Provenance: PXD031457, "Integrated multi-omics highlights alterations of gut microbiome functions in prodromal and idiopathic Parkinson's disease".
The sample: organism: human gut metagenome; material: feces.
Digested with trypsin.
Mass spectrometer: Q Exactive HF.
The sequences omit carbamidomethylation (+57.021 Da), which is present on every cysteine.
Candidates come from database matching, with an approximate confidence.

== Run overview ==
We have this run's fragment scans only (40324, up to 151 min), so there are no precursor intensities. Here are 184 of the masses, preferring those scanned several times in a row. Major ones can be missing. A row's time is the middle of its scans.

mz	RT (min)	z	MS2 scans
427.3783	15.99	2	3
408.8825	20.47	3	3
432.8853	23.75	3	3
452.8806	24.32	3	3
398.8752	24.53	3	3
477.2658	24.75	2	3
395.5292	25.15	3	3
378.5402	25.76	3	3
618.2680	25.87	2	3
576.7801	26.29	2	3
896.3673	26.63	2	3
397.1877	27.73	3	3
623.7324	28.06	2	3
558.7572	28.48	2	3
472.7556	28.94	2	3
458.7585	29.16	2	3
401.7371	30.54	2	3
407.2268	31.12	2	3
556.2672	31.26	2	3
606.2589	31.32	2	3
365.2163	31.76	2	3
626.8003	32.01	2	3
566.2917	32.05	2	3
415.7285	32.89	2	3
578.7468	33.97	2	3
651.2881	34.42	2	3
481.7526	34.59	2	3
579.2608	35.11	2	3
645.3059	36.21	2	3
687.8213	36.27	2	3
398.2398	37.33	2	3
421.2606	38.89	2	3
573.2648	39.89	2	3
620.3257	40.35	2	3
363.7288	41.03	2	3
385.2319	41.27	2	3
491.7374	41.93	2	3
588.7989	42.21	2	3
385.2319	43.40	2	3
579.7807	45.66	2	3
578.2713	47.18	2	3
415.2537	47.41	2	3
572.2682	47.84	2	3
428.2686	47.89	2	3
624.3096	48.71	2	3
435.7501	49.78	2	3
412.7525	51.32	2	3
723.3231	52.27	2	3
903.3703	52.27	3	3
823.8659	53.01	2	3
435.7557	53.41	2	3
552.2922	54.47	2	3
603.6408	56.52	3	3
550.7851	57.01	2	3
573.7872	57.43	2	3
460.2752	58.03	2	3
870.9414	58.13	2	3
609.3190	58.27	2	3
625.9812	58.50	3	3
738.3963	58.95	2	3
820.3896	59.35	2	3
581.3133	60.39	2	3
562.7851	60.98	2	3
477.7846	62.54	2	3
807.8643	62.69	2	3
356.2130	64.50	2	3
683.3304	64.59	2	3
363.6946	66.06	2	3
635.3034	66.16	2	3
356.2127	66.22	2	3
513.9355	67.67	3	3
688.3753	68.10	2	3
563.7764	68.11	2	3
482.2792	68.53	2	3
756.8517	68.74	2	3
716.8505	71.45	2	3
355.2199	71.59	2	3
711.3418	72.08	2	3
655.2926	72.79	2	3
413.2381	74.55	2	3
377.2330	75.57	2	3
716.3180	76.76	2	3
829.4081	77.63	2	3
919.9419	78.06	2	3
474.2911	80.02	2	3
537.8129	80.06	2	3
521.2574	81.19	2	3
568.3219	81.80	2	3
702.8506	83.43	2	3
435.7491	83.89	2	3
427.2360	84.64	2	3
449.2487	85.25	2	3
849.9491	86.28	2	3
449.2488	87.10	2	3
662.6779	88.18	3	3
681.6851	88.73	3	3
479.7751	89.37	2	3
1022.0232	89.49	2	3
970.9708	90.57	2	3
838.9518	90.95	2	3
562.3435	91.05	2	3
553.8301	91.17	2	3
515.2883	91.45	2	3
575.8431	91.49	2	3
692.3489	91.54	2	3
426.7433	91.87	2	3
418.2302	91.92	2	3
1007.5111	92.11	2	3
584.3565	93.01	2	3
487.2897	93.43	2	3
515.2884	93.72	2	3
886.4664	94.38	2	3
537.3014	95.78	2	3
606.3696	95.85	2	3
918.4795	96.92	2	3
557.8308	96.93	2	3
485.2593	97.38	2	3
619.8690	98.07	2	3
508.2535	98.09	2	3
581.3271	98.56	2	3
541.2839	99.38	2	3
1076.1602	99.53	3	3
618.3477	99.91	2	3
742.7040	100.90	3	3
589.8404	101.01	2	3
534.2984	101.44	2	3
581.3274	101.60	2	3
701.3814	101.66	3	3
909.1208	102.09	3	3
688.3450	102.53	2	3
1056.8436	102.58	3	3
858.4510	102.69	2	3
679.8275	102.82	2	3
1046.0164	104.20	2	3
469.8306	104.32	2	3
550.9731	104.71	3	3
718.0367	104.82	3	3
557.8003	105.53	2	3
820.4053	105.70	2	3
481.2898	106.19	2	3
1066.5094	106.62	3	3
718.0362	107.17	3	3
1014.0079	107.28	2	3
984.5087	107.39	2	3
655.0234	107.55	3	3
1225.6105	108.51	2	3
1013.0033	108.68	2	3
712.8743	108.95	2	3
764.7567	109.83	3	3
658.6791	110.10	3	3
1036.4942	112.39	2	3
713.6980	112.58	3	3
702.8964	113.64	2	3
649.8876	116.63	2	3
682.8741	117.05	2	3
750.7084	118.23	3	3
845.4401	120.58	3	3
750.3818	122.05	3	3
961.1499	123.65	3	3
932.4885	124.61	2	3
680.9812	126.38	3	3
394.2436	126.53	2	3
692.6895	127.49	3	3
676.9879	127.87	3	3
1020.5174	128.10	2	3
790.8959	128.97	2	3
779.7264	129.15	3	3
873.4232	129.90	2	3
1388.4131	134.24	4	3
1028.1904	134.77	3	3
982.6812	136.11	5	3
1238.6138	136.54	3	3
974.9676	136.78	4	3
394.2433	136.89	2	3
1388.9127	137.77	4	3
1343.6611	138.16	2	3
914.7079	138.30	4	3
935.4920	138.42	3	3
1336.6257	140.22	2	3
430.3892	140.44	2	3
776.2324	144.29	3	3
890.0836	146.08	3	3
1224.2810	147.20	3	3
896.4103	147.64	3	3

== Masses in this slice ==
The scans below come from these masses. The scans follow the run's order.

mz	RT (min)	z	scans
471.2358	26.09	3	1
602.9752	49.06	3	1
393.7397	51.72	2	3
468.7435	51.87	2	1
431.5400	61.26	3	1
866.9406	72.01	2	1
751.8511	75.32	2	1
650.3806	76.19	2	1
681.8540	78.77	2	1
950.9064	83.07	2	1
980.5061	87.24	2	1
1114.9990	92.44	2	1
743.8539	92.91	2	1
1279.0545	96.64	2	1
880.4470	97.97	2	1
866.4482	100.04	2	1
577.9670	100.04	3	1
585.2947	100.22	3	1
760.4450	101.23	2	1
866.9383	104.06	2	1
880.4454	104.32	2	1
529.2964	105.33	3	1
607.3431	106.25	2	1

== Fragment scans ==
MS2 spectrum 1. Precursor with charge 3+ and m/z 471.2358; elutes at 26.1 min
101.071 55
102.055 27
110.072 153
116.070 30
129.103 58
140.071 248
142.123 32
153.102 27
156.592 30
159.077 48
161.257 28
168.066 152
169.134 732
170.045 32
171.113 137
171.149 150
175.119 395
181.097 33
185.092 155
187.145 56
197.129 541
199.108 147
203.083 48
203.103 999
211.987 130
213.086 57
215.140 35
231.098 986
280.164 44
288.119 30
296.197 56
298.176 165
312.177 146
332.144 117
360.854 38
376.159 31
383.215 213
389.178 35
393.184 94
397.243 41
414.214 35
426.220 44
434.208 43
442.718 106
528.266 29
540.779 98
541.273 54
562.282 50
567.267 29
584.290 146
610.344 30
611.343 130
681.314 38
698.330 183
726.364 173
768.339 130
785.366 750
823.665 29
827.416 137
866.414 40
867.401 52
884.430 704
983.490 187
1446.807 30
Best match: TETPVVSNNSAHR - 99%
Peak annotations:
101.071 55 unassigned
102.055 27 imm E
110.072 153 imm H
116.070 30 unassigned
129.103 58 unassigned
140.071 248 unassigned
142.123 32 unassigned
153.102 27 unassigned
156.592 30 y2++
159.077 48 int. SA
161.257 28 unassigned
168.066 152 unassigned
169.134 732 int. PV-CO
170.045 32 unassigned
171.113 137 int. TP-CO
171.149 150 unassigned
175.119 395 y1
181.097 33 int. TP-H2O
185.092 155 unassigned
187.145 56 unassigned
197.129 541 int. PV
199.108 147 int. TP
203.083 48 unassigned
203.103 999 a2
211.987 130 unassigned
213.086 57 b2-H2O
215.140 35 unassigned
231.098 986 b2
280.164 44 int. TPV-H2O
288.119 30 unassigned
296.197 56 int. PVV
298.176 165 int. TPV
312.177 146 y2
332.144 117 b3
360.854 38 y10+++
376.159 31 unassigned
383.215 213 y3
389.178 35 unassigned
393.184 94 y7++
397.243 41 int. TPVV
414.214 35 unassigned
426.220 44 unassigned
434.208 43 y8-NH3++
442.718 106 y8++
528.266 29 b5
540.779 98 y10++
541.273 54 y10++ 13C
562.282 50 unassigned
567.267 29 y5-NH3
584.290 146 y5
610.344 30 unassigned
611.343 130 unassigned
681.314 38 y6-NH3
698.330 183 y6
726.364 173 unassigned
768.339 130 y7-NH3
785.366 750 y7
823.665 29 unassigned
827.416 137 unassigned
866.414 40 y8-H2O
867.401 52 y8-NH3
884.430 704 y8
983.490 187 y9
1446.807 30 unassigned

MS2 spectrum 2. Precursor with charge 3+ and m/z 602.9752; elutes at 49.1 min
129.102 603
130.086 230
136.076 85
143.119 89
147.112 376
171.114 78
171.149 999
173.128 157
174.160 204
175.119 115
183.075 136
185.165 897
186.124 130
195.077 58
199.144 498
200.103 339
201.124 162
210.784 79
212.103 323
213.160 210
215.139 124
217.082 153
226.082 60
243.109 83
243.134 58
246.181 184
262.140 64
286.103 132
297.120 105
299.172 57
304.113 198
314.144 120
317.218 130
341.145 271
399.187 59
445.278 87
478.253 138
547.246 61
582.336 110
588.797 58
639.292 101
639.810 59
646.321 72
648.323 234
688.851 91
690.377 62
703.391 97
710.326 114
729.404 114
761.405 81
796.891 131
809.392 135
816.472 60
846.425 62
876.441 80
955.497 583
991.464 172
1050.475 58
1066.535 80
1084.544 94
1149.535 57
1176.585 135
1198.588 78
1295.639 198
Best match: VVAQNPNEPEFHQAVK - 99%
Peak annotations:
129.102 603 y1-H2O
130.086 230 y1-NH3
136.076 85 unassigned
143.119 89 unassigned
147.112 376 y1
171.114 78 unassigned
171.149 999 a2
173.128 157 unassigned
174.160 204 unassigned
175.119 115 unassigned
183.075 136 unassigned
185.165 897 unassigned
186.124 130 unassigned
195.077 58 unassigned
199.144 498 b2
200.103 339 unassigned
201.124 162 unassigned
210.784 79 unassigned
212.103 323 unassigned
213.160 210 unassigned
215.139 124 unassigned
217.082 153 unassigned
226.082 60 unassigned
243.109 83 unassigned
243.134 58 unassigned
246.181 184 y2
262.140 64 unassigned
286.103 132 unassigned
297.120 105 unassigned
299.172 57 int. VAQ
304.113 198 unassigned
314.144 120 int. AQN
317.218 130 y3
341.145 271 int. PNE
399.187 59 unassigned
445.278 87 y4
478.253 138 y8++
547.246 61 unassigned
582.336 110 y5
588.797 58 unassigned
639.292 101 int. PEFHQ
639.810 59 y11-NH3++
646.321 72 unassigned
648.323 234 y11++
688.851 91 unassigned
690.377 62 unassigned
703.391 97 unassigned
710.326 114 int. PEFHQA
729.404 114 y6
761.405 81 unassigned
796.891 131 unassigned
809.392 135 unassigned
816.472 60 unassigned
846.425 62 unassigned
876.441 80 unassigned
955.497 583 y8
991.464 172 unassigned
1050.475 58 unassigned
1066.535 80 y9-H2O
1084.544 94 y9
1149.535 57 unassigned
1176.585 135 unassigned
1198.588 78 y10
1295.639 198 y11

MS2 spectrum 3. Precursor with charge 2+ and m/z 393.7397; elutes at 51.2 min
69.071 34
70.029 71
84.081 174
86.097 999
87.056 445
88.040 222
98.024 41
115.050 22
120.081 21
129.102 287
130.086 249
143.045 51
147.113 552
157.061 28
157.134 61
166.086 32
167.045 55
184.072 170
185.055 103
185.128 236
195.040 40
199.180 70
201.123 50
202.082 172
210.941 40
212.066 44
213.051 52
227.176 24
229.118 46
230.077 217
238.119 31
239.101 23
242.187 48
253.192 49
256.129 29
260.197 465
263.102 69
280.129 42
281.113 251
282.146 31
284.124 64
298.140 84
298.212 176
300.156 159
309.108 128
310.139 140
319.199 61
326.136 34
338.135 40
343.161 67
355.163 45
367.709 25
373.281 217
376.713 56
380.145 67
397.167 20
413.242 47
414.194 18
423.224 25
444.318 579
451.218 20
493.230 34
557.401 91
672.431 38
Best match: NDIALIK - 65%; alternatively NDIALLK - 35%
Peak annotations, taking the likeliest candidate:
69.071 34 unassigned
70.029 71 unassigned
84.081 174 imm K-NH3
86.097 999 imm L/I
87.056 445 a1
88.040 222 imm D
98.024 41 unassigned
115.050 22 unassigned
120.081 21 unassigned
129.102 287 y1-H2O
130.086 249 y1-NH3
143.045 51 unassigned
147.113 552 y1
157.061 28 unassigned
157.134 61 int. IA-CO
166.086 32 unassigned
167.045 55 unassigned
184.072 170 unassigned
185.055 103 unassigned
185.128 236 int. IA
195.040 40 unassigned
199.180 70 int. LI-CO
201.123 50 int. DI-CO
202.082 172 a2
210.941 40 unassigned
212.066 44 b2-H2O
213.051 52 b2-NH3
227.176 24 int. LI
229.118 46 int. DI
230.077 217 b2
238.119 31 unassigned
239.101 23 unassigned
242.187 48 y2-H2O
253.192 49 unassigned
256.129 29 unassigned
260.197 465 y2
263.102 69 unassigned
280.129 42 unassigned
281.113 251 unassigned
282.146 31 unassigned
284.124 64 unassigned
298.140 84 unassigned
298.212 176 int. IAL
300.156 159 int. DIA
309.108 128 unassigned
310.139 140 unassigned
319.199 61 unassigned
326.136 34 b3-NH3
338.135 40 unassigned
343.161 67 b3
355.163 45 unassigned
367.709 25 unassigned
373.281 217 y3
376.713 56 unassigned
380.145 67 unassigned
397.167 20 b4-NH3
413.242 47 int. DIAL
414.194 18 b4
423.224 25 unassigned
444.318 579 y4
451.218 20 unassigned
493.230 34 unassigned
557.401 91 y5
672.431 38 y6

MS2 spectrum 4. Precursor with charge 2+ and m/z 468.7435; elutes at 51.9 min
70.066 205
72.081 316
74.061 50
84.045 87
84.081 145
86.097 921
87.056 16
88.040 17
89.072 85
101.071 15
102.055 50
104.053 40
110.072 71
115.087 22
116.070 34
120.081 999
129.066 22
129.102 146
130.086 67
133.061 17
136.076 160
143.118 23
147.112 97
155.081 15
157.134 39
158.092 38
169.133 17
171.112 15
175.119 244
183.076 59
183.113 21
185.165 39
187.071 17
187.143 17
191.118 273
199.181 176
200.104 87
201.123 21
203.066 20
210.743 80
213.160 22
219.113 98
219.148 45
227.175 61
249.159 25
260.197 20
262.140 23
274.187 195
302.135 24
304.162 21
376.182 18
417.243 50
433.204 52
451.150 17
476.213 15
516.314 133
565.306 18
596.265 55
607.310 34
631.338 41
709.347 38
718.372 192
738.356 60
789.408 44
Best match: FASDVLER - 99%
Peak annotations:
70.066 205 unassigned
72.081 316 imm V
74.061 50 unassigned
84.045 87 imm E-H2O
84.081 145 unassigned
86.097 921 imm L/I
87.056 16 unassigned
88.040 17 imm D
89.072 85 unassigned
101.071 15 unassigned
102.055 50 imm E
104.053 40 unassigned
110.072 71 unassigned
115.087 22 unassigned
116.070 34 unassigned
120.081 999 imm F
129.066 22 unassigned
129.102 146 unassigned
130.086 67 unassigned
133.061 17 unassigned
136.076 160 unassigned
143.118 23 unassigned
147.112 97 unassigned
155.081 15 unassigned
157.134 39 unassigned
158.092 38 y1-NH3
169.133 17 unassigned
171.112 15 unassigned
175.119 244 y1
183.076 59 unassigned
183.113 21 unassigned
185.165 39 int. VL-CO
187.071 17 unassigned
187.143 17 unassigned
191.118 273 a2
199.181 176 unassigned
200.104 87 unassigned
201.123 21 unassigned
203.066 20 int. SD
210.743 80 unassigned
213.160 22 int. VL
219.113 98 b2
219.148 45 unassigned
227.175 61 unassigned
249.159 25 unassigned
260.197 20 unassigned
262.140 23 unassigned
274.187 195 unassigned
302.135 24 int. SDV
304.162 21 y2
376.182 18 unassigned
417.243 50 y3
433.204 52 unassigned
451.150 17 unassigned
476.213 15 unassigned
516.314 133 y4
565.306 18 unassigned
596.265 55 unassigned
607.310 34 unassigned
631.338 41 y5
709.347 38 unassigned
718.372 192 y6
738.356 60 unassigned
789.408 44 y7

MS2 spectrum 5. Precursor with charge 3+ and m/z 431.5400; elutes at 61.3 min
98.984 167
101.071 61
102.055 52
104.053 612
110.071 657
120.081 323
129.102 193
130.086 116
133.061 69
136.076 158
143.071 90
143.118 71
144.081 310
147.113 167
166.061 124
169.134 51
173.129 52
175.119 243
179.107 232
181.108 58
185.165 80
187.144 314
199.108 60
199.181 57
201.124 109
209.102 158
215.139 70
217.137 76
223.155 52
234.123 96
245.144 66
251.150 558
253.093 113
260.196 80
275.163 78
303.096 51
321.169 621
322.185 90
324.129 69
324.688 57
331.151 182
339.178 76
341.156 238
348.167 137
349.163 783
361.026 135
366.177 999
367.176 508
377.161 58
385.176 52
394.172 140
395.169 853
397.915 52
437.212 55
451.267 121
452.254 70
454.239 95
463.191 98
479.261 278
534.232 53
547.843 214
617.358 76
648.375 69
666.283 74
Best match: LHDIMNDIHAN - 99%
Peak annotations:
98.984 167 unassigned
101.071 61 unassigned
102.055 52 unassigned
104.053 612 imm M
110.071 657 imm H
120.081 323 unassigned
129.102 193 unassigned
130.086 116 unassigned
133.061 69 y1
136.076 158 unassigned
143.071 90 unassigned
143.118 71 unassigned
144.081 310 unassigned
147.113 167 unassigned
166.061 124 unassigned
169.134 51 unassigned
173.129 52 unassigned
175.119 243 unassigned
179.107 232 unassigned
181.108 58 unassigned
185.165 80 unassigned
187.144 314 unassigned
199.108 60 unassigned
199.181 57 unassigned
201.124 109 unassigned
209.102 158 unassigned
215.139 70 unassigned
217.137 76 unassigned
223.155 52 a2
234.123 96 unassigned
245.144 66 unassigned
251.150 558 b2
253.093 113 unassigned
260.196 80 unassigned
275.163 78 unassigned
303.096 51 unassigned
321.169 621 unassigned
322.185 90 int. IHA
324.129 69 y3-NH3
324.688 57 unassigned
331.151 182 unassigned
339.178 76 unassigned
341.156 238 y3
348.167 137 b3-H2O
349.163 783 unassigned
361.026 135 unassigned
366.177 999 b3
367.176 508 b3 13C
377.161 58 unassigned
385.176 52 unassigned
394.172 140 unassigned
395.169 853 unassigned
397.915 52 unassigned
437.212 55 y4-NH3
451.267 121 a4
452.254 70 unassigned
454.239 95 y4
463.191 98 unassigned
479.261 278 b4
534.232 53 unassigned
547.843 214 unassigned
617.358 76 unassigned
648.375 69 unassigned
666.283 74 y6-NH3

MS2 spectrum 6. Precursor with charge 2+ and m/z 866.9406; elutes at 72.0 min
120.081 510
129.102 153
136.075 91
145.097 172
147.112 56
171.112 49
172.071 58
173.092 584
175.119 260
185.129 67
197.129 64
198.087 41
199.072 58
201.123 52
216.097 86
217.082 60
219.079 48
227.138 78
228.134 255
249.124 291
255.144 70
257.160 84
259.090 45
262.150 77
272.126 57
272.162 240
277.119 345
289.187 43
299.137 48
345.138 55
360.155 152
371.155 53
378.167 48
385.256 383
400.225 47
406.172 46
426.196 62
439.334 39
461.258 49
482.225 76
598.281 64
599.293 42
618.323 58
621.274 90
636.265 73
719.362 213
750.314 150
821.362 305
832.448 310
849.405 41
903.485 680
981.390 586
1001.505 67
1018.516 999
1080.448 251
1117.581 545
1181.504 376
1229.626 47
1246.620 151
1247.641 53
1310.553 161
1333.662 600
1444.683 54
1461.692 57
Best match: TAVQSEVN[Deamidated]ALTNELSR - 99%
Peak annotations:
120.081 510 unassigned
129.102 153 unassigned
136.075 91 unassigned
145.097 172 a2
147.112 56 unassigned
171.112 49 int. AV
172.071 58 unassigned
173.092 584 b2
175.119 260 y1
185.129 67 int. AL
197.129 64 unassigned
198.087 41 int. QS-H2O
199.072 58 int. SE-H2O
201.123 52 int. LS
216.097 86 int. QS
217.082 60 int. SE
219.079 48 unassigned
227.138 78 unassigned
228.134 255 int. VQ
249.124 291 unassigned
255.144 70 unassigned
257.160 84 unassigned
259.090 45 unassigned
262.150 77 y2
272.126 57 unassigned
272.162 240 b3
277.119 345 unassigned
289.187 43 unassigned
299.137 48 unassigned
345.138 55 int. QSE
360.155 152 unassigned
371.155 53 unassigned
378.167 48 unassigned
385.256 383 unassigned
400.225 47 b4
406.172 46 unassigned
426.196 62 unassigned
439.334 39 unassigned
461.258 49 unassigned
482.225 76 unassigned
598.281 64 b6-H2O
599.293 42 b6-H2O 13C
618.323 58 y5
621.274 90 unassigned
636.265 73 unassigned
719.362 213 y6
750.314 150 unassigned
821.362 305 unassigned
832.448 310 y7
849.405 41 unassigned
903.485 680 y8
981.390 586 unassigned
1001.505 67 y9-NH3
1018.516 999 y9
1080.448 251 unassigned
1117.581 545 y10
1181.504 376 unassigned
1229.626 47 b12
1246.620 151 y11
1247.641 53 y11 13C
1310.553 161 unassigned
1333.662 600 y12
1444.683 54 y13-NH3
1461.692 57 y13

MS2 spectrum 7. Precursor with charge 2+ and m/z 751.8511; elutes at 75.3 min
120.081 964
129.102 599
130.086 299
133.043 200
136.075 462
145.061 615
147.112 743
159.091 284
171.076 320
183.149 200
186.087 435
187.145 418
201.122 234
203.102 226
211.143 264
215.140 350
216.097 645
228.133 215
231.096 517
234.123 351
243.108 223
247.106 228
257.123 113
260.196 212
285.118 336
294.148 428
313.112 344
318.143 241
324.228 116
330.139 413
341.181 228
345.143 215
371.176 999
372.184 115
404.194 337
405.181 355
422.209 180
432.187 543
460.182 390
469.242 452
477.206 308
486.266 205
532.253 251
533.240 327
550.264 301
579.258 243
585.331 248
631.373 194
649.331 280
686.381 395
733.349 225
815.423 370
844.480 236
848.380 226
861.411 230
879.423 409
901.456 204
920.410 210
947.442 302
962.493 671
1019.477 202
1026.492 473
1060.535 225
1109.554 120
Best match: SGANFFETVQQM[Oxidation]K - 99%
Peak annotations:
120.081 964 imm F
129.102 599 y1-H2O
130.086 299 y1-NH3
133.043 200 unassigned
136.075 462 unassigned
145.061 615 b2
147.112 743 y1
159.091 284 unassigned
171.076 320 unassigned
183.149 200 unassigned
186.087 435 unassigned
187.145 418 unassigned
201.122 234 unassigned
203.102 226 unassigned
211.143 264 unassigned
215.140 350 unassigned
216.097 645 b3
228.133 215 unassigned
231.096 517 unassigned
234.123 351 unassigned
243.108 223 int. GAN
247.106 228 unassigned
257.123 113 unassigned
260.196 212 unassigned
285.118 336 unassigned
294.148 428 y2
313.112 344 b4-NH3
318.143 241 unassigned
324.228 116 unassigned
330.139 413 b4
341.181 228 unassigned
345.143 215 unassigned
371.176 999 unassigned
372.184 115 unassigned
404.194 337 y3-H2O
405.181 355 y3-NH3
422.209 180 y3
432.187 543 unassigned
460.182 390 b5-NH3
469.242 452 unassigned
477.206 308 b5
486.266 205 y4-CH4SO
532.253 251 y4-H2O
533.240 327 y4-NH3
550.264 301 y4
579.258 243 unassigned
585.331 248 y5-CH4SO
631.373 194 unassigned
649.331 280 y5
686.381 395 y6-CH4SO
733.349 225 y6-NH3
815.423 370 y7-CH4SO
844.480 236 unassigned
848.380 226 unassigned
861.411 230 y7-H2O
879.423 409 y7
901.456 204 unassigned
920.410 210 unassigned
947.442 302 unassigned
962.493 671 y8-CH4SO
1019.477 202 unassigned
1026.492 473 y8
1060.535 225 unassigned
1109.554 120 y9-CH4SO

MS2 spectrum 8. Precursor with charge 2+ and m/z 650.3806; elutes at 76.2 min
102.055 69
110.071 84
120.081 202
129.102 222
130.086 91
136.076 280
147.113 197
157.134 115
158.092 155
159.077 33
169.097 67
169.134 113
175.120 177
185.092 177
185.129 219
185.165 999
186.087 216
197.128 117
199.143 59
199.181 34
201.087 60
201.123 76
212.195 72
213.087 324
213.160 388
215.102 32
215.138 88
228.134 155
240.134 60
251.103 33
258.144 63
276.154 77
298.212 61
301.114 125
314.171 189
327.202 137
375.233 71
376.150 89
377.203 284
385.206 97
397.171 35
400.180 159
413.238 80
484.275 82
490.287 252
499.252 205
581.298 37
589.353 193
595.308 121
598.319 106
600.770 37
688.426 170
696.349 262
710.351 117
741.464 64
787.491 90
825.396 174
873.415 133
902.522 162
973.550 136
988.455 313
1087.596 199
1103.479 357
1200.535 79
Best match: VLNADVVVITEK - 99%
Peak annotations:
102.055 69 imm E
110.071 84 unassigned
120.081 202 unassigned
129.102 222 y1-H2O
130.086 91 y1-NH3
136.076 280 unassigned
147.113 197 y1
157.134 115 unassigned
158.092 155 unassigned
159.077 33 unassigned
169.097 67 unassigned
169.134 113 unassigned
175.120 177 unassigned
185.092 177 unassigned
185.129 219 unassigned
185.165 999 a2
186.087 216 unassigned
197.128 117 unassigned
199.143 59 unassigned
199.181 34 unassigned
201.087 60 unassigned
201.123 76 unassigned
212.195 72 unassigned
213.087 324 unassigned
213.160 388 b2
215.102 32 unassigned
215.138 88 unassigned
228.134 155 unassigned
240.134 60 unassigned
251.103 33 unassigned
258.144 63 y2-H2O
276.154 77 y2
298.212 61 int. VVV
301.114 125 int. NAD
314.171 189 int. DVV
327.202 137 b3
375.233 71 unassigned
376.150 89 unassigned
377.203 284 y3
385.206 97 int. ADVV
397.171 35 unassigned
400.180 159 int. NADV
413.238 80 int. DVVV
484.275 82 unassigned
490.287 252 y4
499.252 205 unassigned
581.298 37 unassigned
589.353 193 y5
595.308 121 b6-NH3
598.319 106 unassigned
600.770 37 unassigned
688.426 170 y6
696.349 262 unassigned
710.351 117 unassigned
741.464 64 unassigned
787.491 90 y7
825.396 174 unassigned
873.415 133 unassigned
902.522 162 y8
973.550 136 y9
988.455 313 unassigned
1087.596 199 y10
1103.479 357 unassigned
1200.535 79 unassigned

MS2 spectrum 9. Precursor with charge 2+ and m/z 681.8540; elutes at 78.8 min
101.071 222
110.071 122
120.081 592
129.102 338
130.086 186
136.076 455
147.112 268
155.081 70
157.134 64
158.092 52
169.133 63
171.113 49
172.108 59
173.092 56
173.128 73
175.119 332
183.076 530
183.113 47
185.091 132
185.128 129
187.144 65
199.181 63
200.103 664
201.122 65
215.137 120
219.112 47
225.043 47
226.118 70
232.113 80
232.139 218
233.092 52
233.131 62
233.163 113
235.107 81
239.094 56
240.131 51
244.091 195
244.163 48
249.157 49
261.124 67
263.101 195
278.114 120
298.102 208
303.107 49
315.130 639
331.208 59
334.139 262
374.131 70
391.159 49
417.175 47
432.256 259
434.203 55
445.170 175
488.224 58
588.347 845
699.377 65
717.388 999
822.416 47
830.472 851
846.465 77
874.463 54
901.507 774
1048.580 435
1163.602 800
Best match: AQDFAIEGVTVGR - 99%
Peak annotations:
101.071 222 imm Q
110.071 122 unassigned
120.081 592 imm F
129.102 338 unassigned
130.086 186 unassigned
136.076 455 unassigned
147.112 268 unassigned
155.081 70 unassigned
157.134 64 int. AI-CO
158.092 52 y1-NH3
169.133 63 unassigned
171.113 49 unassigned
172.108 59 a2
173.092 56 unassigned
173.128 73 int. VT-CO
175.119 332 y1
183.076 530 b2-NH3
183.113 47 int. VT-H2O
185.091 132 unassigned
185.128 129 int. AI
187.144 65 unassigned
199.181 63 unassigned
200.103 664 b2
201.122 65 int. VT
215.137 120 unassigned
219.112 47 int. FA
225.043 47 unassigned
226.118 70 unassigned
232.113 80 unassigned
232.139 218 y2
233.092 52 unassigned
233.131 62 unassigned
233.163 113 unassigned
235.107 81 int. DF-CO
239.094 56 unassigned
240.131 51 unassigned
244.091 195 int. QD
244.163 48 unassigned
249.157 49 unassigned
261.124 67 unassigned
263.101 195 int. DF
278.114 120 unassigned
298.102 208 b3-NH3
303.107 49 unassigned
315.130 639 b3
331.208 59 y3
334.139 262 int. DFA
374.131 70 unassigned
391.159 49 int. QDF
417.175 47 unassigned
432.256 259 y4
434.203 55 unassigned
445.170 175 b4-NH3
488.224 58 unassigned
588.347 845 y6
699.377 65 y7-H2O
717.388 999 y7
822.416 47 unassigned
830.472 851 y8
846.465 77 unassigned
874.463 54 unassigned
901.507 774 y9
1048.580 435 y10
1163.602 800 y11

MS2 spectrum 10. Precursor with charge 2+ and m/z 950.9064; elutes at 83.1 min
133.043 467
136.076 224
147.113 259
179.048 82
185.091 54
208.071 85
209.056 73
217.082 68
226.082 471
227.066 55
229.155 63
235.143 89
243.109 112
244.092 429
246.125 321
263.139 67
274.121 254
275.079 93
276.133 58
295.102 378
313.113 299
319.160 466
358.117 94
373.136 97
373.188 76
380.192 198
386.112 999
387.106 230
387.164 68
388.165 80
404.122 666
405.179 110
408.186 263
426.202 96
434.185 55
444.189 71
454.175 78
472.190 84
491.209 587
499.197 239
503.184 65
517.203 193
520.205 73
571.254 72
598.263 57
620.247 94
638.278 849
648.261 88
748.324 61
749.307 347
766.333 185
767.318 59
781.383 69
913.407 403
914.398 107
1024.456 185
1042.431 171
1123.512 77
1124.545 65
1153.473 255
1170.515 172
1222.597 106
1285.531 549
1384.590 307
Best match: ENCLVDQEFQFGDGDK - 99%
Peak annotations:
133.043 467 imm C(cam)
136.076 224 unassigned
147.113 259 y1
179.048 82 unassigned
185.091 54 unassigned
208.071 85 unassigned
209.056 73 unassigned
217.082 68 unassigned
226.082 471 b2-H2O
227.066 55 b2-NH3
229.155 63 unassigned
235.143 89 unassigned
243.109 112 unassigned
244.092 429 b2
246.125 321 int. CL-CO
263.139 67 unassigned
274.121 254 int. CL
275.079 93 int. NC
276.133 58 int. FQ
295.102 378 unassigned
313.113 299 unassigned
319.160 466 y3
358.117 94 unassigned
373.136 97 int. DQE
373.188 76 int. CLV
380.192 198 unassigned
386.112 999 b3-H2O
387.106 230 unassigned
387.164 68 int. QEF-H2O
388.165 80 int. NCL
404.122 666 b3
405.179 110 int. QEF
408.186 263 unassigned
426.202 96 unassigned
434.185 55 y4
444.189 71 unassigned
454.175 78 unassigned
472.190 84 unassigned
491.209 587 y5
499.197 239 b4-H2O
503.184 65 unassigned
517.203 193 b4
520.205 73 int. DQEF
571.254 72 unassigned
598.263 57 b5-H2O
620.247 94 unassigned
638.278 849 y6
648.261 88 unassigned
748.324 61 y7-H2O
749.307 347 y7-NH3
766.333 185 y7
767.318 59 unassigned
781.383 69 unassigned
913.407 403 y8
914.398 107 y8 13C
1024.456 185 unassigned
1042.431 171 y9
1123.512 77 unassigned
1124.545 65 unassigned
1153.473 255 y10-NH3
1170.515 172 y10
1222.597 106 unassigned
1285.531 549 y11
1384.590 307 y12

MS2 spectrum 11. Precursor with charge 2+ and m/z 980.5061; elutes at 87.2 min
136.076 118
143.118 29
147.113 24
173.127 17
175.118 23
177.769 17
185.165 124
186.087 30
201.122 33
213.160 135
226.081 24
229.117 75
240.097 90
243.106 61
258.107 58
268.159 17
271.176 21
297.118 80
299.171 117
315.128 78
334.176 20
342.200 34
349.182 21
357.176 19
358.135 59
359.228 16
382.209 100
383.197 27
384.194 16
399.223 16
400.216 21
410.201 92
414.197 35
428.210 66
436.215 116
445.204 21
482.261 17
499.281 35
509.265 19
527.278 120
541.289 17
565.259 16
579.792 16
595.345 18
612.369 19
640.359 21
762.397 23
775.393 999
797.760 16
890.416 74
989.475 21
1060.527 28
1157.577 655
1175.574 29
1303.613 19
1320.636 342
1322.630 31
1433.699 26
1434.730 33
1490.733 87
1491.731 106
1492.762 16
Best match: IVEQGIYPAVDPLDSTSR - 99%
Peak annotations:
136.076 118 imm Y
143.118 29 unassigned
147.113 24 unassigned
173.127 17 unassigned
175.118 23 y1
177.769 17 unassigned
185.165 124 a2
186.087 30 int. QG
201.122 33 int. VE-CO
213.160 135 b2
226.081 24 unassigned
229.117 75 int. VE
240.097 90 int. EQ-H2O
243.106 61 unassigned
258.107 58 int. EQ
268.159 17 unassigned
271.176 21 unassigned
297.118 80 int. EQG-H2O
299.171 117 int. QGI
315.128 78 int. EQG
334.176 20 int. GIY
342.200 34 b3
349.182 21 unassigned
357.176 19 int. VEQ
358.135 59 unassigned
359.228 16 unassigned
382.209 100 unassigned
383.197 27 int. PAVD
384.194 16 unassigned
399.223 16 unassigned
400.216 21 unassigned
410.201 92 unassigned
414.197 35 int. VEQG
428.210 66 int. EQGI
436.215 116 unassigned
445.204 21 unassigned
482.261 17 unassigned
499.281 35 a5
509.265 19 b5-H2O
527.278 120 b5
541.289 17 unassigned
565.259 16 y5
579.792 16 unassigned
595.345 18 unassigned
612.369 19 a6
640.359 21 b6
762.397 23 unassigned
775.393 999 y7
797.760 16 unassigned
890.416 74 y8
989.475 21 y9
1060.527 28 y10
1157.577 655 y11
1175.574 29 unassigned
1303.613 19 y12-NH3
1320.636 342 y12
1322.630 31 unassigned
1433.699 26 y13
1434.730 33 unassigned
1490.733 87 y14
1491.731 106 y14 13C
1492.762 16 b14-H2O

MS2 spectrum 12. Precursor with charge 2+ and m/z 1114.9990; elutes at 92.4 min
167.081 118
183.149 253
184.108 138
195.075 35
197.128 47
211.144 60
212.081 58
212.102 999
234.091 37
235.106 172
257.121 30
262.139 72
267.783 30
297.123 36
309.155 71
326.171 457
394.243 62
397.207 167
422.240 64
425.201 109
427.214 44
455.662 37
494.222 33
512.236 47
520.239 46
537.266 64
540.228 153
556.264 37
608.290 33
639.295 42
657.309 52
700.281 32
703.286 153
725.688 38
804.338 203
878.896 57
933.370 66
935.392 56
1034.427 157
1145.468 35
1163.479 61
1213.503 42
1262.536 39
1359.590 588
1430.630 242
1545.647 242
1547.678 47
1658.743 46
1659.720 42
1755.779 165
Best match: DFPNPIDAPVETETYDYDK - 99%
Peak annotations:
167.081 118 unassigned
183.149 253 int. PI-CO
184.108 138 int. PN-CO
195.075 35 unassigned
197.128 47 int. PV
211.144 60 int. PI
212.081 58 unassigned
212.102 999 int. PN
234.091 37 unassigned
235.106 172 a2
257.121 30 unassigned
262.139 72 y2
267.783 30 unassigned
297.123 36 unassigned
309.155 71 int. PNP
326.171 457 int. PID
394.243 62 unassigned
397.207 167 int. PIDA
422.240 64 int. PNPI
425.201 109 y3
427.214 44 int. PVET
455.662 37 unassigned
494.222 33 unassigned
512.236 47 unassigned
520.239 46 unassigned
537.266 64 int. PNPID
540.228 153 y4
556.264 37 int. PVETE
608.290 33 unassigned
639.295 42 unassigned
657.309 52 int. PVETET
700.281 32 unassigned
703.286 153 y5
725.688 38 unassigned
804.338 203 y6
878.896 57 unassigned
933.370 66 y7
935.392 56 unassigned
1034.427 157 y8
1145.468 35 y9-H2O
1163.479 61 y9
1213.503 42 unassigned
1262.536 39 y10
1359.590 588 y11
1430.630 242 y12
1545.647 242 y13
1547.678 47 unassigned
1658.743 46 y14
1659.720 42 y14 13C
1755.779 165 y15

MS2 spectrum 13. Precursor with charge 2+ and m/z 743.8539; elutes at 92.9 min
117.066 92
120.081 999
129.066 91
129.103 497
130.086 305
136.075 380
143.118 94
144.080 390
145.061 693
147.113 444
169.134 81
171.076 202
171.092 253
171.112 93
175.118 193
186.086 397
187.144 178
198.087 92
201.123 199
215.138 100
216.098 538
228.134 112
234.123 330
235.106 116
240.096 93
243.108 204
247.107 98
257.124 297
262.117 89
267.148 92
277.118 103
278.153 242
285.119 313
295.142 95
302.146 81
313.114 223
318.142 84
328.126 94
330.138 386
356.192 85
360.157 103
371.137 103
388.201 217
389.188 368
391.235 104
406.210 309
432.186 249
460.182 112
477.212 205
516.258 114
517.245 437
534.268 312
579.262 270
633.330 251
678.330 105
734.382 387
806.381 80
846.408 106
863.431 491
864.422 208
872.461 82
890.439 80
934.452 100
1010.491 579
Relative to scan 7, the neutral mass is about 15.99 Da lighter. Recurring here: scan 7's b2, b3, b4, b5 and y1. Moved by the same mass: that scan's y2 to 278.153, y3 to 406.210, y4 to 534.268, y5 to 633.330, y7 to 863.431.
Best match: SGANFFETVQQMK - 99%
Peak annotations:
117.066 92 a2
120.081 999 imm F
129.066 91 int. GA
129.103 497 y1-H2O
130.086 305 y1-NH3
136.075 380 unassigned
143.118 94 unassigned
144.080 390 unassigned
145.061 693 b2
147.113 444 y1
169.134 81 unassigned
171.076 202 unassigned
171.092 253 unassigned
171.112 93 unassigned
175.118 193 unassigned
186.086 397 int. AN
187.144 178 unassigned
198.087 92 b3-H2O
201.123 199 int. TV
215.138 100 unassigned
216.098 538 b3
228.134 112 int. VQ
234.123 330 int. NF-CO
235.106 116 unassigned
240.096 93 unassigned
243.108 204 int. GAN
247.107 98 unassigned
257.124 297 int. QQ
262.117 89 int. NF
267.148 92 int. FF-CO
277.118 103 int. FE
278.153 242 y2
285.119 313 unassigned
295.142 95 int. FF
302.146 81 a4
313.114 223 b4-NH3
318.142 84 unassigned
328.126 94 unassigned
330.138 386 b4
356.192 85 int. VQQ
360.157 103 unassigned
371.137 103 unassigned
388.201 217 y3-H2O
389.188 368 y3-NH3
391.235 104 unassigned
406.210 309 y3
432.186 249 unassigned
460.182 112 b5-NH3
477.212 205 b5
516.258 114 y4-H2O
517.245 437 y4-NH3
534.268 312 y4
579.262 270 unassigned
633.330 251 y5
678.330 105 unassigned
734.382 387 y6
806.381 80 unassigned
846.408 106 y7-NH3
863.431 491 y7
864.422 208 y7 13C
872.461 82 unassigned
890.439 80 unassigned
934.452 100 unassigned
1010.491 579 y8

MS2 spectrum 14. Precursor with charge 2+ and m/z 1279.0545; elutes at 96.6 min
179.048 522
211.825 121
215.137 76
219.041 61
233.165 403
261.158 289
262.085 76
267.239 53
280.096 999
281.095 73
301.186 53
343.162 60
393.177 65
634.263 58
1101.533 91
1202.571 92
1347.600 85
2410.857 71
Best match: FLLDNPYTHTYSYSCSGSAITC - 90%
Peak annotations:
179.048 522 y1
211.825 121 unassigned
215.137 76 int. IT
219.041 61 unassigned
233.165 403 a2
261.158 289 b2
262.085 76 y2-H2O
267.239 53 unassigned
280.096 999 y2
281.095 73 y2 13C
301.186 53 unassigned
343.162 60 int. LDN
393.177 65 y3
634.263 58 unassigned
1101.533 91 b9
1202.571 92 b10
1347.600 85 unassigned
2410.857 71 unassigned

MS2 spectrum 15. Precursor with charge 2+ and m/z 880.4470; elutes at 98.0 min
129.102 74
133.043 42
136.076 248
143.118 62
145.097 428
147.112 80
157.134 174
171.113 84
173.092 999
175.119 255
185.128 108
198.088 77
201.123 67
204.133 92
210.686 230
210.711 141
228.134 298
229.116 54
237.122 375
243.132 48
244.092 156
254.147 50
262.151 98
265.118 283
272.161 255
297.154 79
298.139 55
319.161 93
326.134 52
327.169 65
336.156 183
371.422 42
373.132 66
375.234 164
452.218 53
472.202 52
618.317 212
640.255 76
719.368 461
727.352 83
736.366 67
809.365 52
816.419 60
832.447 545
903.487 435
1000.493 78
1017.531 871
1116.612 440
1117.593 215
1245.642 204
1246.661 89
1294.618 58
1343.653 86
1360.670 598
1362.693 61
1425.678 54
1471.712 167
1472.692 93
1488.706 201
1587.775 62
Compared with scan 6, the neutral mass is about 27.01 Da heavier. Recurring here: scan 6's b2, b3, y1, y2, y5, y6, y7 and y8. Shifted by that mass: that scan's y12 to 1360.670.
Best match: TAVQS[Formyl]EVNALTNELSR - 90%
Peak annotations:
129.102 74 unassigned
133.043 42 unassigned
136.076 248 unassigned
143.118 62 int. AV-CO
145.097 428 a2
147.112 80 unassigned
157.134 174 int. AL-CO
171.113 84 int. AV
173.092 999 b2
175.119 255 y1
185.128 108 int. AL
198.088 77 unassigned
201.123 67 int. LS
204.133 92 unassigned
210.686 230 unassigned
210.711 141 unassigned
228.134 298 int. VQ
229.116 54 int. EV
237.122 375 unassigned
243.132 48 int. EL
244.092 156 int. QS[Formyl]
254.147 50 b3-H2O
262.151 98 y2
265.118 283 unassigned
272.161 255 b3
297.154 79 unassigned
298.139 55 unassigned
319.161 93 unassigned
326.134 52 unassigned
327.169 65 unassigned
336.156 183 unassigned
371.422 42 unassigned
373.132 66 int. QS[Formyl]E
375.234 164 y3
452.218 53 unassigned
472.202 52 int. VQS[Formyl]E
618.317 212 y5
640.255 76 unassigned
719.368 461 y6
727.352 83 unassigned
736.366 67 unassigned
809.365 52 unassigned
816.419 60 unassigned
832.447 545 y7
903.487 435 y8
1000.493 78 y9-NH3
1017.531 871 y9
1116.612 440 y10
1117.593 215 unassigned
1245.642 204 y11
1246.661 89 y11 13C
1294.618 58 unassigned
1343.653 86 y12-NH3
1360.670 598 y12
1362.693 61 unassigned
1425.678 54 unassigned
1471.712 167 y13-NH3
1472.692 93 y13-NH3 13C
1488.706 201 unassigned
1587.775 62 y14

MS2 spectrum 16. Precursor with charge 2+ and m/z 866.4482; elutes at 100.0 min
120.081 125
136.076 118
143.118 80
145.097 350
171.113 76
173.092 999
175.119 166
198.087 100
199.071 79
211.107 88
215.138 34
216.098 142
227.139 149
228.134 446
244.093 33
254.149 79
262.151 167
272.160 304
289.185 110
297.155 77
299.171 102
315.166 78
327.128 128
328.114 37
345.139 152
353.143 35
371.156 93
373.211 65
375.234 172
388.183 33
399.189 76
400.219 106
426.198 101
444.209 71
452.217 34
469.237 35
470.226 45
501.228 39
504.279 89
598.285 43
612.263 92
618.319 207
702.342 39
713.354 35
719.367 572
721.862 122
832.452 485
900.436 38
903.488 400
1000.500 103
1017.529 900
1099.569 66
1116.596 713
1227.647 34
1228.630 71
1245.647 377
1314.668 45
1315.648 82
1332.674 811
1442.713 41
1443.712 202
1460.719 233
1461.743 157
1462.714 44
Relative to scan 6, the neutral mass is about 0.98 Da lighter. Shared peaks include scan 6's b3, b4, y1, y2, y5, y6, y7 and y8. Shifted by that mass: that scan's y9 to 1017.529, y10 to 1116.596, y11 to 1245.647, y12 to 1332.674, y13 to 1460.719.
Best match: TAVQSEVNALTNELSR - 99%
Peak annotations:
120.081 125 unassigned
136.076 118 unassigned
143.118 80 int. AV-CO
145.097 350 a2
171.113 76 int. AV
173.092 999 b2
175.119 166 y1
198.087 100 int. QS-H2O
199.071 79 unassigned
211.107 88 unassigned
215.138 34 int. LT
216.098 142 int. QS
227.139 149 unassigned
228.134 446 int. VQ
244.093 33 int. NE
254.149 79 b3-H2O
262.151 167 y2
272.160 304 b3
289.185 110 unassigned
297.155 77 int. VQS-H2O
299.171 102 int. AVQ
315.166 78 int. VQS
327.128 128 int. QSE-H2O
328.114 37 unassigned
345.139 152 int. QSE
353.143 35 unassigned
371.156 93 unassigned
373.211 65 unassigned
375.234 172 y3
388.183 33 unassigned
399.189 76 unassigned
400.219 106 b4
426.198 101 unassigned
444.209 71 int. VQSE
452.217 34 unassigned
469.237 35 b5-H2O
470.226 45 b5-NH3
501.228 39 unassigned
504.279 89 y4
598.285 43 b6-H2O
612.263 92 unassigned
618.319 207 y5
702.342 39 y6-NH3
713.354 35 unassigned
719.367 572 y6
721.862 122 y13-H2O++
832.452 485 y7
900.436 38 b9
903.488 400 y8
1000.500 103 y9-NH3
1017.529 900 y9
1099.569 66 y10-NH3
1116.596 713 y10
1227.647 34 unassigned
1228.630 71 unassigned
1245.647 377 y11
1314.668 45 y12-H2O
1315.648 82 y12-NH3
1332.674 811 y12
1442.713 41 y13-H2O
1443.712 202 y13-NH3
1460.719 233 y13
1461.743 157 y13 13C
1462.714 44 unassigned

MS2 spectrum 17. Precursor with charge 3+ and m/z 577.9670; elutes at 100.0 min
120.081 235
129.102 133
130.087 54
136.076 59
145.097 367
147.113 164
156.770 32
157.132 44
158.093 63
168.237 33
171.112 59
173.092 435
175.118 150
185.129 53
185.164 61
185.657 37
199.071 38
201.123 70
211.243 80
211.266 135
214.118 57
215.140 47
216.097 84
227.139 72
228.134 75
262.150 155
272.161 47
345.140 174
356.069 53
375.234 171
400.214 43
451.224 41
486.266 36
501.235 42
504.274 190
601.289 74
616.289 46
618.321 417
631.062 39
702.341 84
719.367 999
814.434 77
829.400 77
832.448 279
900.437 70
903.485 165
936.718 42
The same neutral mass as scan 16, in a different charge state and at about the same time. The peaks in common include scan 16's y1, y2, y3, y4, y5, y6, y7 and y8.
Best match: TAVQSEVNALTNELSR - 99%
Peak annotations:
120.081 235 unassigned
129.102 133 unassigned
130.087 54 unassigned
136.076 59 unassigned
145.097 367 a2
147.113 164 unassigned
156.770 32 unassigned
157.132 44 int. AL-CO
158.093 63 y1-NH3
168.237 33 unassigned
171.112 59 int. AV
173.092 435 b2
175.118 150 y1
185.129 53 int. AL
185.164 61 unassigned
185.657 37 unassigned
199.071 38 unassigned
201.123 70 int. LS
211.243 80 unassigned
211.266 135 unassigned
214.118 57 int. VN
215.140 47 int. LT
216.097 84 int. QS
227.139 72 unassigned
228.134 75 int. VQ
262.150 155 y2
272.161 47 b3
345.140 174 int. QSE
356.069 53 unassigned
375.234 171 y3
400.214 43 b4
451.224 41 unassigned
486.266 36 y4-H2O
501.235 42 unassigned
504.274 190 y4
601.289 74 y5-NH3
616.289 46 b6
618.321 417 y5
631.062 39 unassigned
702.341 84 y6-NH3
719.367 999 y6
814.434 77 y7-H2O
829.400 77 b8
832.448 279 y7
900.437 70 b9
903.485 165 y8
936.718 42 unassigned

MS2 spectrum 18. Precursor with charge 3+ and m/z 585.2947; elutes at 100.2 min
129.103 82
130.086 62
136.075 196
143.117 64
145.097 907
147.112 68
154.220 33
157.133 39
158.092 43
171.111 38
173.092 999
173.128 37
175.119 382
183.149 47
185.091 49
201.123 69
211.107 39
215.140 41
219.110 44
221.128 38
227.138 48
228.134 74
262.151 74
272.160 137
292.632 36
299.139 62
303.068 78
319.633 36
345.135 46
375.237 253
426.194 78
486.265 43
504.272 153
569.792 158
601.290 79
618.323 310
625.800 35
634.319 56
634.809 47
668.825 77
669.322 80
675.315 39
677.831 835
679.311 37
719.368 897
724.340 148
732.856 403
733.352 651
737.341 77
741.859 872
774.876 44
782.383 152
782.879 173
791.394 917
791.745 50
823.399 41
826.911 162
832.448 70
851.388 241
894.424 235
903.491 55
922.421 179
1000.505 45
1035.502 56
Compared with scan 16, the neutral mass is about 21.98 Da heavier. Shared peaks include scan 16's y1, y2, y3, y4, y5, y6, y7 and y8. Shifted by that mass: scan 16's b9 to 922.421.
Best match: TAVQSEVNALTNELSR, carrying a sodium ion in place of a proton (+21.982 Da) at an undetermined site - 90%
Peak annotations:
129.103 82 unassigned
130.086 62 unassigned
136.075 196 unassigned
143.117 64 int. AV-CO
145.097 907 a2
147.112 68 unassigned
154.220 33 unassigned
157.133 39 unassigned
158.092 43 y1-NH3
171.111 38 int. AV
173.092 999 b2
173.128 37 int. LS-CO
175.119 382 y1
183.149 47 unassigned
185.091 49 unassigned
201.123 69 int. LS
211.107 39 unassigned
215.140 41 int. LT
219.110 44 unassigned
221.128 38 unassigned
227.138 48 unassigned
228.134 74 int. VQ
262.151 74 y2
272.160 137 b3
292.632 36 unassigned
299.139 62 unassigned
303.068 78 unassigned
319.633 36 unassigned
345.135 46 int. TNE
375.237 253 y3
426.194 78 unassigned
486.265 43 y4-H2O
504.272 153 y4
569.792 158 unassigned
601.290 79 y5-NH3
618.323 310 y5
625.800 35 y11-NH3++
634.319 56 y11++
634.809 47 y11++ 13C
668.825 77 y12-H2O++
669.322 80 y12-NH3++
675.315 39 unassigned
677.831 835 y12++
679.311 37 unassigned
719.368 897 y6
724.340 148 unassigned
732.856 403 y13-H2O++
733.352 651 y13-NH3++
737.341 77 b7
741.859 872 y13++
774.876 44 unassigned
782.383 152 y14-H2O++
782.879 173 y14-NH3++
791.394 917 y14++
791.745 50 unassigned
823.399 41 a8
826.911 162 y15++
832.448 70 y7
851.388 241 b8
894.424 235 a9
903.491 55 y8
922.421 179 b9
1000.505 45 y9-NH3
1035.502 56 b10

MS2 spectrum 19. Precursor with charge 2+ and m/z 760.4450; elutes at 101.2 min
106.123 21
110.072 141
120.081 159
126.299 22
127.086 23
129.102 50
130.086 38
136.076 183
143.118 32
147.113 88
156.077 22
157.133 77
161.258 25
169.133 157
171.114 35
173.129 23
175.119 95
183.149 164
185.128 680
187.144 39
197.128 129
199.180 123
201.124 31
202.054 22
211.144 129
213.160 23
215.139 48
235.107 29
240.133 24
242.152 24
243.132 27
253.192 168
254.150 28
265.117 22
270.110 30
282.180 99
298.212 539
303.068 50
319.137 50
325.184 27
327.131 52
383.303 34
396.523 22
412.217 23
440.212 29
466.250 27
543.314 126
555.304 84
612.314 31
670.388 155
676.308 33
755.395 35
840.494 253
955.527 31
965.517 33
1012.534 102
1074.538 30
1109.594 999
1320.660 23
Best match: IALIPGDGIGPEIVR - 99%
Peak annotations:
106.123 21 unassigned
110.072 141 unassigned
120.081 159 unassigned
126.299 22 unassigned
127.086 23 unassigned
129.102 50 unassigned
130.086 38 unassigned
136.076 183 unassigned
143.118 32 int. GI-CO
147.113 88 unassigned
156.077 22 unassigned
157.133 77 a2
161.258 25 unassigned
169.133 157 unassigned
171.114 35 int. GI
173.129 23 unassigned
175.119 95 y1
183.149 164 int. IP-CO
185.128 680 b2
187.144 39 unassigned
197.128 129 unassigned
199.180 123 unassigned
201.124 31 unassigned
202.054 22 unassigned
211.144 129 int. IP
213.160 23 int. IV
215.139 48 int. EI-CO
235.107 29 unassigned
240.133 24 unassigned
242.152 24 unassigned
243.132 27 int. EI
253.192 168 unassigned
254.150 28 unassigned
265.117 22 unassigned
270.110 30 int. PGD
282.180 99 unassigned
298.212 539 b3
303.068 50 unassigned
319.137 50 unassigned
325.184 27 int. GIGP
327.131 52 int. PGDG
383.303 34 unassigned
396.523 22 unassigned
412.217 23 unassigned
440.212 29 int. PGDGI
466.250 27 unassigned
543.314 126 unassigned
555.304 84 y11++
612.314 31 unassigned
670.388 155 y6
676.308 33 unassigned
755.395 35 unassigned
840.494 253 y8
955.527 31 y9
965.517 33 unassigned
1012.534 102 y10
1074.538 30 unassigned
1109.594 999 y11
1320.660 23 unassigned

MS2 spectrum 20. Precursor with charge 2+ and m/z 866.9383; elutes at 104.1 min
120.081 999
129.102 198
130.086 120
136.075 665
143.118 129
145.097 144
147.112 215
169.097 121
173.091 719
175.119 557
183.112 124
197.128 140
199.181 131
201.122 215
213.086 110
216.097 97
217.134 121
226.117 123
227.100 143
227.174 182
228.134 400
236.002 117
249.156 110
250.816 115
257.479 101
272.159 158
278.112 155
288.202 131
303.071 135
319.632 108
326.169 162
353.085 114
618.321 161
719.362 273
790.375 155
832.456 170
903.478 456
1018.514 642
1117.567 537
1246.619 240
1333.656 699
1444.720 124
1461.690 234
Same precursor as scan 6, but 32 min later. Recurring here: scan 6's y6, y7, y8, y9, y10, y11, y12 and y13.
Best match: TAVQSEVN[Deamidated]ALTNELSR - 99%
Peak annotations:
120.081 999 unassigned
129.102 198 unassigned
130.086 120 unassigned
136.075 665 unassigned
143.118 129 unassigned
145.097 144 a2
147.112 215 unassigned
169.097 121 unassigned
173.091 719 b2
175.119 557 y1
183.112 124 int. LS-H2O
197.128 140 unassigned
199.181 131 unassigned
201.122 215 int. LS
213.086 110 unassigned
216.097 97 int. QS
217.134 121 unassigned
226.117 123 unassigned
227.100 143 unassigned
227.174 182 unassigned
228.134 400 int. VQ
236.002 117 unassigned
249.156 110 unassigned
250.816 115 unassigned
257.479 101 unassigned
272.159 158 b3
278.112 155 unassigned
288.202 131 unassigned
303.071 135 unassigned
319.632 108 unassigned
326.169 162 unassigned
353.085 114 unassigned
618.321 161 y5
719.362 273 y6
790.375 155 unassigned
832.456 170 y7
903.478 456 y8
1018.514 642 y9
1117.567 537 y10
1246.619 240 y11
1333.656 699 y12
1444.720 124 unassigned
1461.690 234 y13

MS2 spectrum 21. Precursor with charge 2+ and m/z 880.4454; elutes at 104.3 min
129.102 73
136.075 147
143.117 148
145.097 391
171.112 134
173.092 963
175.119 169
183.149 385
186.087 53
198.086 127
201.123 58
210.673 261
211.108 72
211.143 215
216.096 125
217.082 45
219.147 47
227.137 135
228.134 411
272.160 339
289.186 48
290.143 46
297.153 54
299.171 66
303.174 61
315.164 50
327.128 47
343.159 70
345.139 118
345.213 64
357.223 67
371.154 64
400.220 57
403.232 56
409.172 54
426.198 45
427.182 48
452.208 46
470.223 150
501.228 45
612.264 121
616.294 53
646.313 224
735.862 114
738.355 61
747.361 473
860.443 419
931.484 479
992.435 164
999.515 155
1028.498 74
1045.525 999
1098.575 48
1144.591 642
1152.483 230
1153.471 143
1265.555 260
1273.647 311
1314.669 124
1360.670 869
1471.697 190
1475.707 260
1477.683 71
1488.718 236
The same precursor as scan 15, but 6 min later. A modification may sit on another residue here, which would move the fragments between the two sites. Shared peaks include scan 15's b2, b3, y1 and y12.
Best match: TAVQSEVNALTNELS[Formyl]R - 90%
Peak annotations:
129.102 73 unassigned
136.075 147 unassigned
143.117 148 int. AV-CO
145.097 391 a2
171.112 134 int. AV
173.092 963 b2
175.119 169 y1
183.149 385 unassigned
186.087 53 int. NA
198.086 127 int. QS-H2O
201.123 58 unassigned
210.673 261 unassigned
211.108 72 unassigned
211.143 215 unassigned
216.096 125 int. QS
217.082 45 int. SE
219.147 47 unassigned
227.137 135 unassigned
228.134 411 int. VQ
272.160 339 b3
289.186 48 unassigned
290.143 46 y2
297.153 54 int. VQS-H2O
299.171 66 int. AVQ
303.174 61 unassigned
315.164 50 int. VQS
327.128 47 int. QSE-H2O
343.159 70 int. EVN
345.139 118 int. QSE
345.213 64 unassigned
357.223 67 unassigned
371.154 64 unassigned
400.220 57 b4
403.232 56 y3
409.172 54 unassigned
426.198 45 unassigned
427.182 48 unassigned
452.208 46 unassigned
470.223 150 b5-NH3
501.228 45 unassigned
612.264 121 unassigned
616.294 53 b6
646.313 224 y5
735.862 114 y13-H2O++
738.355 61 unassigned
747.361 473 y6
860.443 419 y7
931.484 479 y8
992.435 164 unassigned
999.515 155 unassigned
1028.498 74 y9-NH3
1045.525 999 y9
1098.575 48 unassigned
1144.591 642 y10
1152.483 230 unassigned
1153.471 143 unassigned
1265.555 260 unassigned
1273.647 311 y11
1314.669 124 unassigned
1360.670 869 y12
1471.697 190 y13-NH3
1475.707 260 unassigned
1477.683 71 unassigned
1488.718 236 y13

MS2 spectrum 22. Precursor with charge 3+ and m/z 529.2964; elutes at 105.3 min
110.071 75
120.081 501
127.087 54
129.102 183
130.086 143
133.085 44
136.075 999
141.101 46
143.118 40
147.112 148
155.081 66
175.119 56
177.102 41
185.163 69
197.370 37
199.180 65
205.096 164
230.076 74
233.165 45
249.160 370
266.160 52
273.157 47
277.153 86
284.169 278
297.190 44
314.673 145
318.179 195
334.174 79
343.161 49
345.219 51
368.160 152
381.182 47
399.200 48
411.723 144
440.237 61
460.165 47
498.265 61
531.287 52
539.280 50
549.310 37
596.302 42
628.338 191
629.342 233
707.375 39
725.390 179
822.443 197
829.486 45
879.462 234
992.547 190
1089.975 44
Best match: LYGFILGPGGLVDHK - 99%
Peak annotations:
110.071 75 imm H
120.081 501 imm F
127.087 54 int. GP-CO
129.102 183 y1-H2O
130.086 143 y1-NH3
133.085 44 unassigned
136.075 999 imm Y
141.101 46 unassigned
143.118 40 unassigned
147.112 148 y1
155.081 66 int. GP
175.119 56 unassigned
177.102 41 int. GF-CO
185.163 69 unassigned
197.370 37 unassigned
199.180 65 unassigned
205.096 164 int. GF
230.076 74 unassigned
233.165 45 unassigned
249.160 370 a2
266.160 52 y2-H2O
273.157 47 unassigned
277.153 86 b2
284.169 278 y2
297.190 44 unassigned
314.673 145 unassigned
318.179 195 int. GFI
334.174 79 b3
343.161 49 unassigned
345.219 51 unassigned
368.160 152 int. YGF
381.182 47 y3-H2O
399.200 48 y3
411.723 144 y8++
440.237 61 y9++
460.165 47 unassigned
498.265 61 y4
531.287 52 unassigned
539.280 50 int. PGGLVD
549.310 37 unassigned
596.302 42 unassigned
628.338 191 unassigned
629.342 233 unassigned
707.375 39 y7-H2O
725.390 179 y7
822.443 197 y8
829.486 45 unassigned
879.462 234 y9
992.547 190 y10
1089.975 44 unassigned

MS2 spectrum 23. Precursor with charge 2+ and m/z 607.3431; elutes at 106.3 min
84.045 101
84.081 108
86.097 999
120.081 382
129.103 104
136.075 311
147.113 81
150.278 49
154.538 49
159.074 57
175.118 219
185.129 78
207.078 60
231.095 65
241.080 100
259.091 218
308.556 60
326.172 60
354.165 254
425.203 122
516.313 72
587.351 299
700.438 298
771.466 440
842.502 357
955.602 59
Best match: EELAALAEVLR - 99%
Peak annotations:
84.045 101 imm E-H2O
84.081 108 unassigned
86.097 999 imm L/I
120.081 382 unassigned
129.103 104 unassigned
136.075 311 unassigned
147.113 81 unassigned
150.278 49 unassigned
154.538 49 unassigned
159.074 57 unassigned
175.118 219 y1
185.129 78 int. LA
207.078 60 unassigned
231.095 65 a2
241.080 100 b2-H2O
259.091 218 b2
308.556 60 unassigned
326.172 60 unassigned
354.165 254 b3-H2O
425.203 122 b4-H2O
516.313 72 y4
587.351 299 y5
700.438 298 y6
771.466 440 y7
842.502 357 y8
955.602 59 y9

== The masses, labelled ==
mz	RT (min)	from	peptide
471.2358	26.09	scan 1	TETPVVSNNSAHR
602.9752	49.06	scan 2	VVAQNPNEPEFHQAVK
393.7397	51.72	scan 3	NDIALIK (I or L uncertain)
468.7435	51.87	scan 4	FASDVLER
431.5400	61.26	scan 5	LHDIMNDIHAN
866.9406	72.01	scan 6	TAVQSEVN[Deamidated]ALTNELSR
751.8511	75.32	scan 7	SGANFFETVQQM[Oxidation]K
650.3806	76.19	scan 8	VLNADVVVITEK
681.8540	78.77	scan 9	AQDFAIEGVTVGR
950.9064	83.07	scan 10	ENCLVDQEFQFGDGDK
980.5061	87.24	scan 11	IVEQGIYPAVDPLDSTSR
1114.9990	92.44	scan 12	DFPNPIDAPVETETYDYDK
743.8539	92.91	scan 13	SGANFFETVQQMK
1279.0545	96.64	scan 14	FLLDNPYTHTYSYSCSGSAITC
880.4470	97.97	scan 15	TAVQS[Formyl]EVNALTNELSR
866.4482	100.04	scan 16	TAVQSEVNALTNELSR
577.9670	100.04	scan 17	TAVQSEVNALTNELSR
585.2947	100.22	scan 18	TAVQSEVNALTNELSR with a sodium ion in place of a proton (+21.982 Da) (unlocalised)
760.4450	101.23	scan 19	IALIPGDGIGPEIVR
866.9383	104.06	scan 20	TAVQSEVN[Deamidated]ALTNELSR
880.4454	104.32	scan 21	TAVQSEVNALTNELS[Formyl]R
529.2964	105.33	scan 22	LYGFILGPGGLVDHK
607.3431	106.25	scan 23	EELAALAEVLR